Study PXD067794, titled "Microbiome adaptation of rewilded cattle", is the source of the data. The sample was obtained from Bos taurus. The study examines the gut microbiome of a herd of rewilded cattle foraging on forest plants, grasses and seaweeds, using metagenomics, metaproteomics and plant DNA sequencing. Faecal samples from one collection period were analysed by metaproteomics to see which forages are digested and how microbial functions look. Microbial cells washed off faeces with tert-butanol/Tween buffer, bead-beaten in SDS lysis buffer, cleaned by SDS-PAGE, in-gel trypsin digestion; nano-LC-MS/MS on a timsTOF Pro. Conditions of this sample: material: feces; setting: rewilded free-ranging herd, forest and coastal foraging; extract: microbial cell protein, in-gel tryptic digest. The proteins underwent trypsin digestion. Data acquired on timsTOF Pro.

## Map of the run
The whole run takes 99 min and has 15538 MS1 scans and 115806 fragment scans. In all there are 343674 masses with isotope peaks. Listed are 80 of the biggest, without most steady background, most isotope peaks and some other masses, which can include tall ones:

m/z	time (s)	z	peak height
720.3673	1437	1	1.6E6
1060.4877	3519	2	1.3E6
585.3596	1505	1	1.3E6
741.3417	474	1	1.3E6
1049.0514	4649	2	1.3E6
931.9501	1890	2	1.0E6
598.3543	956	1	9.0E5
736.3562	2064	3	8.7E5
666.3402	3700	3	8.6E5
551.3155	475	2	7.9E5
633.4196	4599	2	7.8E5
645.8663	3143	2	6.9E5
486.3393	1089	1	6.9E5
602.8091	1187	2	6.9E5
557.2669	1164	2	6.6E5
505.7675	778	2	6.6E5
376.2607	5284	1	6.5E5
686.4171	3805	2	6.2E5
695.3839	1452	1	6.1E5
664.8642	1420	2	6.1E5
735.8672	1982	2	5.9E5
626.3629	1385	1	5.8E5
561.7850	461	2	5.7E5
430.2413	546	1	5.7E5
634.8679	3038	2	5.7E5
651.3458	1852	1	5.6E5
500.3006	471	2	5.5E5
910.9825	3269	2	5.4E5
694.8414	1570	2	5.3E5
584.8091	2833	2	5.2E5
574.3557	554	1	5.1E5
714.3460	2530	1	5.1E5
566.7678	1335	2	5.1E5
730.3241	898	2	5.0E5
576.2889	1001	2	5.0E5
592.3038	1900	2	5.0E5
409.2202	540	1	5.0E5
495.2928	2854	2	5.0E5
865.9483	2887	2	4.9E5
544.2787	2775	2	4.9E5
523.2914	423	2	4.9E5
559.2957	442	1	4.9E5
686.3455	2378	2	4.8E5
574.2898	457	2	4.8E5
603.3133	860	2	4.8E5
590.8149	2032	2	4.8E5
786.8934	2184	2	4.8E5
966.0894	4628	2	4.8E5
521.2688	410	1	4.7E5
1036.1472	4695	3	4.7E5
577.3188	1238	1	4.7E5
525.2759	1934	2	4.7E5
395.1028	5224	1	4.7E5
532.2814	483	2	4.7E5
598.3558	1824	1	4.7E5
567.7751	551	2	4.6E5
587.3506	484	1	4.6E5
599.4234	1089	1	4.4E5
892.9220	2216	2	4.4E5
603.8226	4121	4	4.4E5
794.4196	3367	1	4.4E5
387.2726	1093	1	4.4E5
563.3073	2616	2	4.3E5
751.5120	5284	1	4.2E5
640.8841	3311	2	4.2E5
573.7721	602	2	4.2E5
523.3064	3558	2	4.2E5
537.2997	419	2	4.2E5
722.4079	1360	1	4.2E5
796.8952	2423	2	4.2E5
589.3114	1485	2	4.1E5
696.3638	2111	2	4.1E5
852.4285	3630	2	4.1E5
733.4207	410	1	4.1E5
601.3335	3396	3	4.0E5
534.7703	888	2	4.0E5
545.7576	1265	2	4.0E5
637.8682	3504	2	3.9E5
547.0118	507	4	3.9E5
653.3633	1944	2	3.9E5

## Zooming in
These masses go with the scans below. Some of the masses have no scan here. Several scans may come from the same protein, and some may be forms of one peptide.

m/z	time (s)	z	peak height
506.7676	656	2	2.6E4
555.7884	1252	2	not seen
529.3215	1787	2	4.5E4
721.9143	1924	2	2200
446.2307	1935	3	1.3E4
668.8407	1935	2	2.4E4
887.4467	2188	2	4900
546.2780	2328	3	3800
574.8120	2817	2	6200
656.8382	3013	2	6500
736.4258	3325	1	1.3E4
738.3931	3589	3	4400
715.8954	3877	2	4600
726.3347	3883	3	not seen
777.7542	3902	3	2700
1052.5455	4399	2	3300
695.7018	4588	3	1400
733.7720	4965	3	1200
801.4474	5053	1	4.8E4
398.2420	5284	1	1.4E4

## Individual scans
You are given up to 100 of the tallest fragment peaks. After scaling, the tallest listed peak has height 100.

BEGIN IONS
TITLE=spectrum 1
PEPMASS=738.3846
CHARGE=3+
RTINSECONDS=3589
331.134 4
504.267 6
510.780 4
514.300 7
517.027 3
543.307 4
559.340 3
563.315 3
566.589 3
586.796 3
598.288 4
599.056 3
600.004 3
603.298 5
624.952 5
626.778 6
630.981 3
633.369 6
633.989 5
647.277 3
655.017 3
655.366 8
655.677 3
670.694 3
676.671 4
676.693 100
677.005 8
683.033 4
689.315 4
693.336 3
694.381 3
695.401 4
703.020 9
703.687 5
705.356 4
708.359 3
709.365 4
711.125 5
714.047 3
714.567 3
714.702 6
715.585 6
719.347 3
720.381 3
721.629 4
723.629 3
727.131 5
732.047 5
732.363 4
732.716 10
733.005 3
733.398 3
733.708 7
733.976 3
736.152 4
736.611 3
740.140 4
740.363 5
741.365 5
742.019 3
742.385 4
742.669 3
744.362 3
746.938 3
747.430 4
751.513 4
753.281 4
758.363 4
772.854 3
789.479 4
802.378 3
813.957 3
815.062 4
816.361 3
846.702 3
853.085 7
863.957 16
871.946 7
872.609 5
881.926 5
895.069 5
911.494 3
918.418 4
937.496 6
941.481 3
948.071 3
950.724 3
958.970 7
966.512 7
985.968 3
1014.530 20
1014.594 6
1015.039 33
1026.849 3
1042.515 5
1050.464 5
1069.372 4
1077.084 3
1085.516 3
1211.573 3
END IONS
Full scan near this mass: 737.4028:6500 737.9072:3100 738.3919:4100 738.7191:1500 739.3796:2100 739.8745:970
Best candidate: ANPGFSM[Oxidation]LDFLSERPFLKK
Estimated probability: 90%
From: Adipocyte plasma membrane-associated protein (APMAP, Q3T0E5)
Peak labels: y9++ (559.340), y17+++ (676.693), y18+++ (714.702), precursor-NH3+++ (732.716), y12++ (746.938), b8-H2O+ (816.361), y14++ (863.957), y15++ (937.496), y17++ (1014.530), y17++ isotope (1015.039)

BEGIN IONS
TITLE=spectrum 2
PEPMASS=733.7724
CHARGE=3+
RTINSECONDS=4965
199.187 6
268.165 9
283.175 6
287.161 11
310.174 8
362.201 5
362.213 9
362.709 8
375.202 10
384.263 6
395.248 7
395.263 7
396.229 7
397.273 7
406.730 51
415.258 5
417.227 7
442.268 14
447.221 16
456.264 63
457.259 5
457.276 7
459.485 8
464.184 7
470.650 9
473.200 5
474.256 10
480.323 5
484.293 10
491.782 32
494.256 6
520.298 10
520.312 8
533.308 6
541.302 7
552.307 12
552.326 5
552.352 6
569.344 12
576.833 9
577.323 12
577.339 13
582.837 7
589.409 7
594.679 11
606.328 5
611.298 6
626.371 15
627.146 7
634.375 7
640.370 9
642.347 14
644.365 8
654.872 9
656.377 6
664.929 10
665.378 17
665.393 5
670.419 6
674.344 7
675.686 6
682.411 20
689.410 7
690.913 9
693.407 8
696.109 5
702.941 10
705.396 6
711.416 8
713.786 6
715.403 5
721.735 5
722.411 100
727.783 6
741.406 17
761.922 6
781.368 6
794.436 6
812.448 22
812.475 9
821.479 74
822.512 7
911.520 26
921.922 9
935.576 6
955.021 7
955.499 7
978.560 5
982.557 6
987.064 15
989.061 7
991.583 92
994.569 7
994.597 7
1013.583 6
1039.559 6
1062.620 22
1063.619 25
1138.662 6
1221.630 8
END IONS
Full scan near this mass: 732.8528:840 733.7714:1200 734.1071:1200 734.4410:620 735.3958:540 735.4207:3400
Best candidate: IIPAVVTTTAAVAGLVGLELYK
Estimated probability: 90%
From: Ubiquitin like modifier activating enzyme 7 (UBA7, F6Q4D3)
Peak labels: PAV internal (268.165), y2+ (310.174), b4+ (395.263), y4+ (552.307), y5+ (665.393), y6-NH3+ (705.396), y6+ (722.411), y7+ (821.479), y20-NH3++ (978.560), y20++ (987.064), y9+ (991.583), y10+ (1062.620), y10+ isotope (1063.619)

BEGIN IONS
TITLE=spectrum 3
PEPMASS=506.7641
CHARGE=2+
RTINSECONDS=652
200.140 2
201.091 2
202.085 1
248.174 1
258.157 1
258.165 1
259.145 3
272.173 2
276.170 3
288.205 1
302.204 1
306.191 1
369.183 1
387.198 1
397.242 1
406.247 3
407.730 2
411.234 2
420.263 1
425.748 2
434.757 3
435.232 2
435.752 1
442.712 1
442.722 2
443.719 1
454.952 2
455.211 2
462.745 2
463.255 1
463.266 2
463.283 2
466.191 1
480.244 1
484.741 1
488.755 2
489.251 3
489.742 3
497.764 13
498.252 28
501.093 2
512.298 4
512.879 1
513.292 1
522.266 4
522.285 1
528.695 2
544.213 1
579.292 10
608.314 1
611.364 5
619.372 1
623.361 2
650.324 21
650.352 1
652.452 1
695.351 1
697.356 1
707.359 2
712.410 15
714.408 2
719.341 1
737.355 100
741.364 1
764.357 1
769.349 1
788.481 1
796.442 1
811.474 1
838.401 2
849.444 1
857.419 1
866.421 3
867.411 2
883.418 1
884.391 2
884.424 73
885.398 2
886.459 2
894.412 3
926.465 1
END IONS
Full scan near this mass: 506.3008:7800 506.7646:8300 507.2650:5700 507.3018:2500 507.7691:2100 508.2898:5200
Best candidate: KFSAGSYPR
Estimated probability: 99%
From: Syncollin (SYCN, G3MWH7)
Peak labels: a2+ (248.174), b2-H2O+ (258.157), b2-NH3+ (259.145), y2+ (272.173), b2+ (276.170), y7++ (369.183), y3+ (435.232), y8++ (442.722), precursor-H2O++ (497.764), precursor-NH3++ (498.252), y4+ (522.266), y5+ (579.292), y6+ (650.324), y7-H2O+ (719.341), y7+ (737.355), b7+ (741.364), b8+ (838.401), y8-H2O+ (866.421), y8-NH3+ (867.411), y8+ (884.424)

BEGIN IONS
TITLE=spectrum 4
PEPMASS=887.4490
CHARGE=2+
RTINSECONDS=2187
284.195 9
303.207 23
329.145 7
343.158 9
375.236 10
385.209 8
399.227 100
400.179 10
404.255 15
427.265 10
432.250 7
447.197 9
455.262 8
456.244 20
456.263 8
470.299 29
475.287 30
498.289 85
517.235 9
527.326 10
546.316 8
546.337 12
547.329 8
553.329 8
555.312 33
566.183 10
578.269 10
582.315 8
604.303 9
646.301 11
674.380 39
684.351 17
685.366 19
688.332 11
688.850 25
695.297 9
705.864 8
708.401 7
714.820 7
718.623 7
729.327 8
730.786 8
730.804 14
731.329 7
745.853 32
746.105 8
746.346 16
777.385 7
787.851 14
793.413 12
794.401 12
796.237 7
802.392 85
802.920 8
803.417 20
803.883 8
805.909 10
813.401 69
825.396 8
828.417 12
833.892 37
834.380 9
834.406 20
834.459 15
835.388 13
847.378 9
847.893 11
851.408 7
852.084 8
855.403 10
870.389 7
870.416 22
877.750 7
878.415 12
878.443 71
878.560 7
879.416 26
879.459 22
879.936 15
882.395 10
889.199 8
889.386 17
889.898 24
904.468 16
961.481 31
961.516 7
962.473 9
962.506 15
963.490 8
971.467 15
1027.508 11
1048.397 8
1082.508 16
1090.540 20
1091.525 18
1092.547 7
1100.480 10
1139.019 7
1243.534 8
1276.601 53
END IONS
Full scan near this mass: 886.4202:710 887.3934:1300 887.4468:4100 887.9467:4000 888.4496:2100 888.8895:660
Best candidate: AVLDVGEEGTEGAAATGVK
Estimated probability: 99%
From: Serpin A3-8 (SERPINA3-8, A6QPQ2)
Peak labels: b3+ (284.195), y3+ (303.207), EGAA internal (329.145), LDVG internal (385.209), b4+ (399.227), y4+ (404.255), a5+ (470.299), y5+ (475.287), b5+ (498.289), y6+ (546.316), b6+ (555.312), y8+ (674.380), b7+ (684.351), y15++ (688.332), y16++ (745.853), y17++ (802.392), y9+ (803.417), b8+ (813.401), b9+ (870.416), precursor-H2O++ (878.443), y10+ (904.468), y11+ (961.481), b10+ (971.467), b11-H2O+ (1082.508), y12+ (1090.540), y14+ (1276.601)

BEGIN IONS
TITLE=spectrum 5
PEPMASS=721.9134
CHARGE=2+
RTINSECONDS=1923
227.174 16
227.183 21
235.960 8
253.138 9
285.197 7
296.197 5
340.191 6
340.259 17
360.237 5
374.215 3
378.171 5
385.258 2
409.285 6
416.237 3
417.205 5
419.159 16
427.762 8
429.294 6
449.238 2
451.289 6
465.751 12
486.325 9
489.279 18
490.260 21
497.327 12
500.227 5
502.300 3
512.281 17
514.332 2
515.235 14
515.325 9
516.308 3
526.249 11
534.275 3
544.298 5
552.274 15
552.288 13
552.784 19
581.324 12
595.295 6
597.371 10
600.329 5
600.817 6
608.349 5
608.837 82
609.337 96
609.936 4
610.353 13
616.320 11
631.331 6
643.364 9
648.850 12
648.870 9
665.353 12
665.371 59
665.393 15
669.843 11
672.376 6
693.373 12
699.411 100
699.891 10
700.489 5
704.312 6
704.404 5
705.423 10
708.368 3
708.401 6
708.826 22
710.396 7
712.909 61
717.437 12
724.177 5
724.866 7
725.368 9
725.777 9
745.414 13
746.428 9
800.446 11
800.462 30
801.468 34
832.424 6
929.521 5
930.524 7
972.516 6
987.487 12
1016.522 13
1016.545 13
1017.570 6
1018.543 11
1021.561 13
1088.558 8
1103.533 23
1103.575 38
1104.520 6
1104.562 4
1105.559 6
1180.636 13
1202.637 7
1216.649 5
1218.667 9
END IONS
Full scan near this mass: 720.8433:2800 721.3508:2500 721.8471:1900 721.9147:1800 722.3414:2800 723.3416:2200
Best candidate: LLLSSETPIEGRK
Estimated probability: 99%
From: Adipocyte plasma membrane-associated protein (APMAP, Q3T0E5)
Peak labels: b2+ (227.174), b3+ (340.259), y3+ (360.237), b4-H2O+ (409.285), a5+ (486.325), y4+ (489.279), b5+ (514.332), y10++ (552.288), y11-NH3++ (600.329), y11++ (608.837), y11++ isotope (609.337), b6+ (643.364), b12++ (648.870), y12++ (665.371), y6+ (699.411), precursor-H2O++ (712.909), y7+ (800.462), y8+ (929.521), y9+ (1016.545), y10+ (1103.575), y11+ (1216.649)

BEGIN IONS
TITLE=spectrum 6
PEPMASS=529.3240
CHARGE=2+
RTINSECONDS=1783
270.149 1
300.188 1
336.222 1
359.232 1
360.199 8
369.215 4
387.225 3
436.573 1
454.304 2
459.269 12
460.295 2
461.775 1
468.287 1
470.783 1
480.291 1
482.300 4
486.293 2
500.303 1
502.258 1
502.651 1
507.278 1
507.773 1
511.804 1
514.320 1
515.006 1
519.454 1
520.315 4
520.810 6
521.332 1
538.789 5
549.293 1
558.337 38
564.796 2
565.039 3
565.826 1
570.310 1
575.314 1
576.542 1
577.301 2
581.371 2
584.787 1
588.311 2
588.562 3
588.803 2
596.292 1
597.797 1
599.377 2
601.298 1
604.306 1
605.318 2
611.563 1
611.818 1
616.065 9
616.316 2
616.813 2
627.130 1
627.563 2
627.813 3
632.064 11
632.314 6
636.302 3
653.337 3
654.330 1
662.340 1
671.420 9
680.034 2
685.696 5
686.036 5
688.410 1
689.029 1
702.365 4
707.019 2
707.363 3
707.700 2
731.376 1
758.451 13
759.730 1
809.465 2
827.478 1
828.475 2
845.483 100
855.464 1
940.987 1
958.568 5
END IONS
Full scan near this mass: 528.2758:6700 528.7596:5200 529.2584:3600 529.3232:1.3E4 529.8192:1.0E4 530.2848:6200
Best candidate: VISSIVVGQR
Estimated probability: 99%
From: Syncollin (SYCN, G3MWH7)
Peak labels: b3+ (300.188), a4+ (359.232), y3+ (360.199), b4-H2O+ (369.215), b4+ (387.225), y4+ (459.269), y9-H2O++ (470.783), b5-H2O+ (482.300), b5+ (500.303), precursor-H2O++ (520.315), precursor-NH3++ (520.810), y5+ (558.337), b6-H2O+ (581.371), b6+ (599.377), y6+ (671.420), y7+ (758.451), y8-H2O+ (827.478), y8+ (845.483), y9+ (958.568)

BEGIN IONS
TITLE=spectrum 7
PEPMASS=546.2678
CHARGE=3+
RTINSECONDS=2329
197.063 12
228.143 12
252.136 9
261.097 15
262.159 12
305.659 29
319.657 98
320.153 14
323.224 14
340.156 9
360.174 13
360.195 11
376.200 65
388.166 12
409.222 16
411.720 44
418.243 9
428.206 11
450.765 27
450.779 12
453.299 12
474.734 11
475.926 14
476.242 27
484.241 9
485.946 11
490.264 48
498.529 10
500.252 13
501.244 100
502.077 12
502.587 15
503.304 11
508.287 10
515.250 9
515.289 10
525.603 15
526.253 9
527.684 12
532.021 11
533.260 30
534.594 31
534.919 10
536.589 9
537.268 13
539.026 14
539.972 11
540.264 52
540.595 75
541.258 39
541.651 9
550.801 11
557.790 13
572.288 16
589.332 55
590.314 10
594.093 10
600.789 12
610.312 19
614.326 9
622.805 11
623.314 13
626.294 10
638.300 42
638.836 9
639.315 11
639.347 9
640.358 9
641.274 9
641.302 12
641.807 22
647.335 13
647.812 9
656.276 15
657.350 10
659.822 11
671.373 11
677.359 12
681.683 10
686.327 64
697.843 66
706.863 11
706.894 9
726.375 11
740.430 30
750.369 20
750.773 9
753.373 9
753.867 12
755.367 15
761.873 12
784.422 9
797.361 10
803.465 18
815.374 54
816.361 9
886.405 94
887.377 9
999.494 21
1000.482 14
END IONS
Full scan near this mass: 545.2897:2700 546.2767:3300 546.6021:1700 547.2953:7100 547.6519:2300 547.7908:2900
Best candidate: HSYLHLAENYFSR
Estimated probability: 99%
From: Ubiquitin like modifier activating enzyme 7 (UBA7, F6Q4D3)
Peak labels: b5++ (319.657), b6++ (376.200), b3+ (388.166), y3+ (409.222), b7++ (411.720), b8++ (476.242), y8++ (500.252), b4+ (501.244), b9++ (533.260), precursor-H2O+++ (540.264), precursor-NH3+++ (540.595), y4+ (572.288), a5+ (610.312), b5+ (638.300), y5+ (686.327), y11-H2O++ (697.843), y11++ (706.863), y12++ (750.369), y6-H2O+ (797.361), y6+ (815.374), y7+ (886.405), y8+ (999.494)

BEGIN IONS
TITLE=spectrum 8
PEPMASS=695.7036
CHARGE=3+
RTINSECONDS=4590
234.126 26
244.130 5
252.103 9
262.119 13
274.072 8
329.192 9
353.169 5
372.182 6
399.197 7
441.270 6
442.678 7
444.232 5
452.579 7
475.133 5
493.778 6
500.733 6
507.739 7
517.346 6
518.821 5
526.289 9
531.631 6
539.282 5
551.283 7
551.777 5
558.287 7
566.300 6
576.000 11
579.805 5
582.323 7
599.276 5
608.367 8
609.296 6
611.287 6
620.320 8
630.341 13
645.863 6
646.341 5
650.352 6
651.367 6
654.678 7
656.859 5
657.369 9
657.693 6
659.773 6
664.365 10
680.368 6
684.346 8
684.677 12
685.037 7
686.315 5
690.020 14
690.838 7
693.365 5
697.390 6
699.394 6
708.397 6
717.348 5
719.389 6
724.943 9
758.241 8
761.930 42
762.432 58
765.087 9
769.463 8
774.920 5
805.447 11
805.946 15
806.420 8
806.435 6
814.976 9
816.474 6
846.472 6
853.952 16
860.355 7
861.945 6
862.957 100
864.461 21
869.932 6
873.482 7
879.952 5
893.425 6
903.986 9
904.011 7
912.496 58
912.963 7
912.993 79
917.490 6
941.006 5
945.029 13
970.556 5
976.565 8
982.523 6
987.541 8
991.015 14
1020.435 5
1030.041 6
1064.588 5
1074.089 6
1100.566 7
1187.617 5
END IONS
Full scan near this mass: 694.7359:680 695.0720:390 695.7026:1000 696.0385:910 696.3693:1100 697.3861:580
Best candidate: NFVDSPIIVDIAKDTFYK
Estimated probability: 90%
From: Lysosomal acid glucosylceramidase (GBA1, Q2KHZ8)
Peak labels: a2+ (234.126), b2+ (262.119), IIVD internal (441.270), y4+ (558.287), y11++ (656.859), y17+++ (657.693), y13++ (761.930), y13++ isotope (762.432), y14++ (805.447), y14++ isotope (805.946), b15-NH3++ (806.420), y15-H2O++ (853.952), y15++ (862.957), b16-NH3++ (879.952), y16-NH3++ (903.986), y16++ (912.496), y16++ isotope (912.993), b10+ (1100.566)

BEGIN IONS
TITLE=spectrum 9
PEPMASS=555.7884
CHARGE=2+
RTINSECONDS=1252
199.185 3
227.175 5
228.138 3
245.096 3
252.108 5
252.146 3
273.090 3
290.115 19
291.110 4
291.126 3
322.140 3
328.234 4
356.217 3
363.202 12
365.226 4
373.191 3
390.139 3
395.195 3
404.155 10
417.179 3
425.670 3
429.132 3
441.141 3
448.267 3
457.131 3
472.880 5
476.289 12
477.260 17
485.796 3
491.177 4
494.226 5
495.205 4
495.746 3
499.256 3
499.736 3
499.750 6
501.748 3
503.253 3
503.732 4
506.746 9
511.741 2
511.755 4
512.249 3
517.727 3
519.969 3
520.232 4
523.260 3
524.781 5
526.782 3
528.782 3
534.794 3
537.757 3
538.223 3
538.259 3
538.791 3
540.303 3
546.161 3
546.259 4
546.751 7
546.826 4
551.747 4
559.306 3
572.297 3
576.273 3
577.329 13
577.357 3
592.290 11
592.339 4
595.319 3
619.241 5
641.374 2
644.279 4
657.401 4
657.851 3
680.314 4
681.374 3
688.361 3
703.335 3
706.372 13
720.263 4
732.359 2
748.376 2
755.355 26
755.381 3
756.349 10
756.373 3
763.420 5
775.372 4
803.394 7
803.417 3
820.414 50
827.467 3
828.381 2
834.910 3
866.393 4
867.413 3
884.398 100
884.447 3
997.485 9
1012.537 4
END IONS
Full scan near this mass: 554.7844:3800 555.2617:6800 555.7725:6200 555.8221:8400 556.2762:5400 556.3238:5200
Best candidate: LLEYDTQTK
Estimated probability: 99%
From: Adipocyte plasma membrane-associated protein (APMAP, Q3T0E5)
Peak labels: b2+ (227.175), b3+ (356.217), y5+ (592.290), y6+ (755.355), y7-H2O+ (866.393), y7+ (884.398), y8+ (997.485)

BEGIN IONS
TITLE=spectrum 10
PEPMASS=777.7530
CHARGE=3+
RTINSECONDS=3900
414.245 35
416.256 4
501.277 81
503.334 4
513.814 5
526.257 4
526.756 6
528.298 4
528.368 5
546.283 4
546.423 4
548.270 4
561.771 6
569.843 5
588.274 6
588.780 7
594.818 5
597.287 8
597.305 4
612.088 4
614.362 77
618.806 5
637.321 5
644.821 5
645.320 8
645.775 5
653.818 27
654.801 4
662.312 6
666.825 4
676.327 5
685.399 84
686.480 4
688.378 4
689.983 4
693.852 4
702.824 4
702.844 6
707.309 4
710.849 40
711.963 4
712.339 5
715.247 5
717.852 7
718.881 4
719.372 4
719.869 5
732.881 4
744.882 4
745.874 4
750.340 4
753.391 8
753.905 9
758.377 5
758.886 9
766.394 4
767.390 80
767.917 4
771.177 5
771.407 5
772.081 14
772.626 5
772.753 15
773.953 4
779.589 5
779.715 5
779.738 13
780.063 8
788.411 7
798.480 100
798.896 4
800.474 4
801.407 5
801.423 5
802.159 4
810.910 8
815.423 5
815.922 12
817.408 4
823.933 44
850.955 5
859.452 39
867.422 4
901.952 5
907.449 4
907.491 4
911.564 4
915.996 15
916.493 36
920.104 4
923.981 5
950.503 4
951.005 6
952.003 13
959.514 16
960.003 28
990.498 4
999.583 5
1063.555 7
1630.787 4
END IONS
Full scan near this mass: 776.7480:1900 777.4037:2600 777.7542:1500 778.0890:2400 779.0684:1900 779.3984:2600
Best candidate: VKGFGGAM[Oxidation]TDAAALNILALSPAAR
Estimated probability: 90%
From: Lysosomal acid glucosylceramidase (GBA1, Q2KHZ8)
Peak labels: y4+ (414.245), y5+ (501.277), b11++ (526.257), b6-H2O+ (528.298), b12++ (561.771), y11++ (569.843), b13-H2O++ (588.274), b13-NH3++ (588.780), b13++ (597.287), y6+ (614.362), b14-H2O++ (644.821), b14-NH3++ (645.320), b14++ (653.818), y7+ (685.399), b15++ (710.849), b16-H2O++ (758.377), b16-NH3++ (758.886), b16++ (767.390), precursor-NH3+++ (772.081), y8+ (798.480), b9-CH4SO+ (801.423), b17-NH3++ (815.423), b17++ (823.933), b18++ (859.452), b19-NH3++ (907.491), y9+ (911.564), b19++ (915.996), y20++ (950.503), b20-NH3++ (951.005), b20++ (959.514)

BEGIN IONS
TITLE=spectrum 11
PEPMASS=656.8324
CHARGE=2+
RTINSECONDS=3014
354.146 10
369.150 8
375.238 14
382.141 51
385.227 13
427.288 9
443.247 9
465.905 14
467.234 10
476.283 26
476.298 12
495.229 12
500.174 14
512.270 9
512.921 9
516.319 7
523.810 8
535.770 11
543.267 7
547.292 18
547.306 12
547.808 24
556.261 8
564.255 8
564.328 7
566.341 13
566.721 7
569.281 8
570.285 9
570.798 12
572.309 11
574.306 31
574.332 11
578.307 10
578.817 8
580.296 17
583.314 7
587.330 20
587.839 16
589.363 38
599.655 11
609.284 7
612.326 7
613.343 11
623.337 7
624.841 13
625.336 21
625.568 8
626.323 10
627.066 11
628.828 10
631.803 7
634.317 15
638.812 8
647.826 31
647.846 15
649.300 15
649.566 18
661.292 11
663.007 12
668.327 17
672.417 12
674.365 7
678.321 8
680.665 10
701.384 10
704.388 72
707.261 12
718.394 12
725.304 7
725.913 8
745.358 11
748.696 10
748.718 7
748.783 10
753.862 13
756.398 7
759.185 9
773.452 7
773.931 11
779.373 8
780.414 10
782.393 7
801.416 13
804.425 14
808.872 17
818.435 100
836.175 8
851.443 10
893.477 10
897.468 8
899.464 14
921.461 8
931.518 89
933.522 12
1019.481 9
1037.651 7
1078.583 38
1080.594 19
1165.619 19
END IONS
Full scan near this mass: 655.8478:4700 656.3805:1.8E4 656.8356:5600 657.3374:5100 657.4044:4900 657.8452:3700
Best candidate: M[Oxidation]SFLNDLTVTR
Estimated probability: 99%
From: Adipocyte plasma membrane-associated protein (APMAP, Q3T0E5)
Peak labels: a3+ (354.146), y3+ (375.238), b3+ (382.141), a4+ (467.234), y4+ (476.283), b4+ (495.229), y10-H2O++ (574.306), y10++ (583.314), y5+ (589.363), precursor-H2O++ (647.826), y6+ (704.388), b6-NH3+ (707.261), y7-NH3+ (801.416), y7+ (818.435), y8+ (931.518), b9-H2O+ (1019.481), y9+ (1078.583), y10+ (1165.619)

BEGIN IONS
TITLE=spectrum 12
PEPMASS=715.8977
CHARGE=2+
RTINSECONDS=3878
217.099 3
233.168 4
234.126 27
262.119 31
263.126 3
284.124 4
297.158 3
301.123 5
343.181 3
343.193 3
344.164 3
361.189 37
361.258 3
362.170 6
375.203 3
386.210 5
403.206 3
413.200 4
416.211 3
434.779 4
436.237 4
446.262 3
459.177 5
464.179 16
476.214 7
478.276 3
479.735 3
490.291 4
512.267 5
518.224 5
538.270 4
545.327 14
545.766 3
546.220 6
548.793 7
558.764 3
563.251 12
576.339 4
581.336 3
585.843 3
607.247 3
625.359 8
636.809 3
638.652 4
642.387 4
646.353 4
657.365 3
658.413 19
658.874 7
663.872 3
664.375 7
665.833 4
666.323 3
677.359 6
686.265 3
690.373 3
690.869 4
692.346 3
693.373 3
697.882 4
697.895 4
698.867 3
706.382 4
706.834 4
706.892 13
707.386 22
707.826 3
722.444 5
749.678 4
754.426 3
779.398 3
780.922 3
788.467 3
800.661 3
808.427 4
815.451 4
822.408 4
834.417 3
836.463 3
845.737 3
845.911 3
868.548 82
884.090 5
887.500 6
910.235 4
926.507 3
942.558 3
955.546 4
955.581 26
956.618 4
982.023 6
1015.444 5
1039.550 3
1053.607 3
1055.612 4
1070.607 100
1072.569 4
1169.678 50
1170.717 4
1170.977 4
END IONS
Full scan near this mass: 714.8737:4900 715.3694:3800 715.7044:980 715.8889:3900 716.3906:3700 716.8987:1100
Best candidate: NFVDSPIIVDIAK
Estimated probability: 99%
From: Lysosomal acid glucosylceramidase (GBA1, Q2KHZ8)
Peak labels: a2+ (234.126), b2+ (262.119), b3-H2O+ (343.181), b3-NH3+ (344.164), b3+ (361.189), FVD internal (362.170), DSPI internal (413.200), y8++ (434.779), y4+ (446.262), b4+ (476.214), y5+ (545.327), b5-NH3+ (546.220), b5+ (563.251), y11-H2O++ (576.339), y6+ (658.413), y12++ (658.874), precursor-H2O++ (706.892), precursor-NH3++ (707.386), y8+ (868.548), y9+ (955.581), y10+ (1070.607), y11+ (1169.678)

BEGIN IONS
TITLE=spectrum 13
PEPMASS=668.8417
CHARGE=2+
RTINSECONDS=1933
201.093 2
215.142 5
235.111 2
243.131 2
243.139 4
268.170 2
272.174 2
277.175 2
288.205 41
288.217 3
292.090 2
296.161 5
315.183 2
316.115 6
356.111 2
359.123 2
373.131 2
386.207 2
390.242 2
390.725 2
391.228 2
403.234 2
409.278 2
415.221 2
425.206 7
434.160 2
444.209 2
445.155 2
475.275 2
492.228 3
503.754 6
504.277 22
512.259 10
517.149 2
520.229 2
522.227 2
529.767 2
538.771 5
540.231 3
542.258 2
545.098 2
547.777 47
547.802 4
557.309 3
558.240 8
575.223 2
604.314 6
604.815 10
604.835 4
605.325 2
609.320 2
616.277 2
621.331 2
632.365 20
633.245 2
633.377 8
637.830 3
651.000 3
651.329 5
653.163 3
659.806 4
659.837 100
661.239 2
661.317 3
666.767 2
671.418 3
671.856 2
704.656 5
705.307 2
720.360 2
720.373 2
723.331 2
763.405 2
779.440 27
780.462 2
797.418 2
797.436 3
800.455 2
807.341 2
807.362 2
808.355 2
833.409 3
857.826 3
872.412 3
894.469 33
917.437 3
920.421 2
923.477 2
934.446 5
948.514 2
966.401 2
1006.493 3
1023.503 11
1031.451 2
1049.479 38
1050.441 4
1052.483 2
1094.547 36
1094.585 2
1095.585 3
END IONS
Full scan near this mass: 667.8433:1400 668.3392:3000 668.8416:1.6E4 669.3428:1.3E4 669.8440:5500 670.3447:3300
Best candidate: EIAQ[Deamidated]DFKTDLR
Estimated probability: 99%
From: Histone H3.3C (H3-5, A5PK61) (or a close relative)
Peak labels: a2+ (215.142), b2+ (243.131), y2+ (288.205), b3-H2O+ (296.161), AQ[Deamidated]D internal (316.115), y3-NH3+ (386.207), y3+ (403.234), b4-H2O+ (425.206), y8-NH3++ (503.754), y4+ (504.277), y8++ (512.259), y9-H2O++ (538.771), b5-H2O+ (540.231), y9++ (547.777), b5+ (558.240), y10++ (604.314), y5+ (632.365), precursor-H2O++ (659.837), b6+ (705.307), y6+ (779.440), b7+ (833.409), y7+ (894.469), b8-NH3+ (917.437), b8+ (934.446), y8-NH3+ (1006.493), y8+ (1023.503), b9-H2O+ (1031.451), b9+ (1049.479), y9+ (1094.547)

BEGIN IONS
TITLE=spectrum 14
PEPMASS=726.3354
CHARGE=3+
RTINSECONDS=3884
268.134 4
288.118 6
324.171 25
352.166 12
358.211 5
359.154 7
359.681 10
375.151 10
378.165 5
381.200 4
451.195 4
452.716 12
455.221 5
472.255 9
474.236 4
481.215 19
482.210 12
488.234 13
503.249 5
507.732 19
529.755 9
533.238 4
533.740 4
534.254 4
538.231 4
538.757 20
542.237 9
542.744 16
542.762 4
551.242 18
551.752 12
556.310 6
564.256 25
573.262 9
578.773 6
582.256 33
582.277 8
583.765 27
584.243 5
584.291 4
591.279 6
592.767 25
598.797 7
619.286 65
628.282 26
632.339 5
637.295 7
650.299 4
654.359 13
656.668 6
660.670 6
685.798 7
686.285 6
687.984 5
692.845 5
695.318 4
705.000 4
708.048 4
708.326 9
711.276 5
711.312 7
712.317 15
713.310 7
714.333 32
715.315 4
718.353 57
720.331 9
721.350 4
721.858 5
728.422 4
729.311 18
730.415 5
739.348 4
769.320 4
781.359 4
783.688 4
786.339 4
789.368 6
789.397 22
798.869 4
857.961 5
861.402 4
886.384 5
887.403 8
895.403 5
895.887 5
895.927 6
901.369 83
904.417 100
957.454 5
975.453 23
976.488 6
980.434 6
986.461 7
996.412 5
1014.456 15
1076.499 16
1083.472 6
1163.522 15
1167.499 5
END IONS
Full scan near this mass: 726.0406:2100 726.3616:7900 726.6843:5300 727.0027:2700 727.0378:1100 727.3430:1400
Best candidate: not identified

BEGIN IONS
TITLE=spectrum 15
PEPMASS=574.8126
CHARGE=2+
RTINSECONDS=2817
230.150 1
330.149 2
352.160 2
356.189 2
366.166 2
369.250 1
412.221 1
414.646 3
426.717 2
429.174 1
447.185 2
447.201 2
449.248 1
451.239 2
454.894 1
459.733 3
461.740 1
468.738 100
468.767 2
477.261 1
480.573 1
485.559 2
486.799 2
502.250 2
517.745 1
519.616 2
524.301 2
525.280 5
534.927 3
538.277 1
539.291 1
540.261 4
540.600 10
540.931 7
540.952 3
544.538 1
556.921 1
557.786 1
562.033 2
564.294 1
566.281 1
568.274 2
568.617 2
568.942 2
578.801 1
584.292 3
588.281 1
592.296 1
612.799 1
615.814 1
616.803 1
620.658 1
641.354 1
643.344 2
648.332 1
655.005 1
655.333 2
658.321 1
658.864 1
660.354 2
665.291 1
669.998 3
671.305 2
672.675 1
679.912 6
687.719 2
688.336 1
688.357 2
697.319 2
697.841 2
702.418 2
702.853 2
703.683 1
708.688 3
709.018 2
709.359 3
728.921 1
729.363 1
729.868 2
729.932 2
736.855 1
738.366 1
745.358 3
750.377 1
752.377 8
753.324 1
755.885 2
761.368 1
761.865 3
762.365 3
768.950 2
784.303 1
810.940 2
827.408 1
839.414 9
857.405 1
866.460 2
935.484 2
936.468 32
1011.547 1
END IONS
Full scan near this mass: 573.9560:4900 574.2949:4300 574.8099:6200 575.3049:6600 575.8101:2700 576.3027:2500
Best candidate: no confident match

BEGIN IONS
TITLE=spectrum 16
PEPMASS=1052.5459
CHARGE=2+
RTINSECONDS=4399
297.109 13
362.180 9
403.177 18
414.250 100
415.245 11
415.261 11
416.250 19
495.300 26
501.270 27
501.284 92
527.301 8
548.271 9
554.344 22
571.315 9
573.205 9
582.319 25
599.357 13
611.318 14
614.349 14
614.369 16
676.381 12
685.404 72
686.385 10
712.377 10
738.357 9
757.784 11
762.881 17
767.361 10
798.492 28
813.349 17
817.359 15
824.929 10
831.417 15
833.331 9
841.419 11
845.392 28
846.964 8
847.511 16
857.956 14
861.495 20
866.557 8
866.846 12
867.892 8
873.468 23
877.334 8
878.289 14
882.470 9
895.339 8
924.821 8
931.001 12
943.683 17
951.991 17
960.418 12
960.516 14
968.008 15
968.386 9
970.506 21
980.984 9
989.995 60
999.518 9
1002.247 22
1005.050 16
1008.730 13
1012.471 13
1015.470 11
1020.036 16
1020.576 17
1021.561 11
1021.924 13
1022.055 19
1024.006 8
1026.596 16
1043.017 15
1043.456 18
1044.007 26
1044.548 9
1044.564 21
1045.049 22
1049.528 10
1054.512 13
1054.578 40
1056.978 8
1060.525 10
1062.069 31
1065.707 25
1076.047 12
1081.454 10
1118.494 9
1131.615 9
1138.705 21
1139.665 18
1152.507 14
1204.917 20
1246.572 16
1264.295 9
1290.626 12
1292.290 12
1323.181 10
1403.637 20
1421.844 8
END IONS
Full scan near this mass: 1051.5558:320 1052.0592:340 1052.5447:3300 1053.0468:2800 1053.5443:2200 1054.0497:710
Against scan 10, this peptide measures about 227.16 Da lighter. The peaks in common include that scan's y4+, y5+, y6+, y7+ and y8+.
Best candidate: GFGGAM[Oxidation]TDAAALNILALSPAAR
Estimated probability: 90%
From: Lysosomal acid glucosylceramidase (GBA1, Q2KHZ8)
Peak labels: y4+ (414.250), y5+ (501.284), y6+ (614.369), y7+ (685.404), y8+ (798.492), y11+ (1138.705)

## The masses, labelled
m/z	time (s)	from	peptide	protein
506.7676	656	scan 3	KFSAGSYPR	SYCN
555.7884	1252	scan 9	LLEYDTQTK	APMAP
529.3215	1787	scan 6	VISSIVVGQR	SYCN
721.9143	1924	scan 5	LLLSSETPIEGRK	APMAP
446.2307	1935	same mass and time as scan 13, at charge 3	EIAQ[Deamidated]DFKTDLR	H3-5 (or a close relative)
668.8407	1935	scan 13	EIAQ[Deamidated]DFKTDLR	H3-5 (or a close relative)
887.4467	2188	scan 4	AVLDVGEEGTEGAAATGVK	SERPINA3-8
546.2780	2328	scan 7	HSYLHLAENYFSR	UBA7
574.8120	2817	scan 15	unknown	-
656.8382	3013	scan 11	M[Oxidation]SFLNDLTVTR	APMAP
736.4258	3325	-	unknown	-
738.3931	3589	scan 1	ANPGFSM[Oxidation]LDFLSERPFLKK	APMAP
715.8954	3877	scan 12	NFVDSPIIVDIAK	GBA1
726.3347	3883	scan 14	unknown	-
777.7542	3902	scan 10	VKGFGGAM[Oxidation]TDAAALNILALSPAAR	GBA1
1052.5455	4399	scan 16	GFGGAM[Oxidation]TDAAALNILALSPAAR	GBA1
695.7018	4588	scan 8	NFVDSPIIVDIAKDTFYK	GBA1
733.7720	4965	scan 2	IIPAVVTTTAAVAGLVGLELYK	UBA7
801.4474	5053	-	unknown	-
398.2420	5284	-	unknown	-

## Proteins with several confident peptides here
- Scans 1, 5, 9 and 11: 4 peptides of Adipocyte plasma membrane-associated protein (APMAP, Q3T0E5). These scans cover residues 183-206, 238-246 and 324-342 of its 412 residues.
- Scans 2 and 7: 2 peptides of Ubiquitin like modifier activating enzyme 7 (UBA7, F6Q4D3). These scans cover residues 844-865 and 878-890 of its 1001 residues.
- Scans 3 and 6: 2 peptides of Syncollin (SYCN, G3MWH7). These scans cover residues 76-85 and 102-110 of its 134 residues.
- Scans 8, 10, 12 and 16: 4 peptides of Lysosomal acid glucosylceramidase (GBA1, Q2KHZ8). These scans cover residues 117-140 and 435-452 of its 536 residues.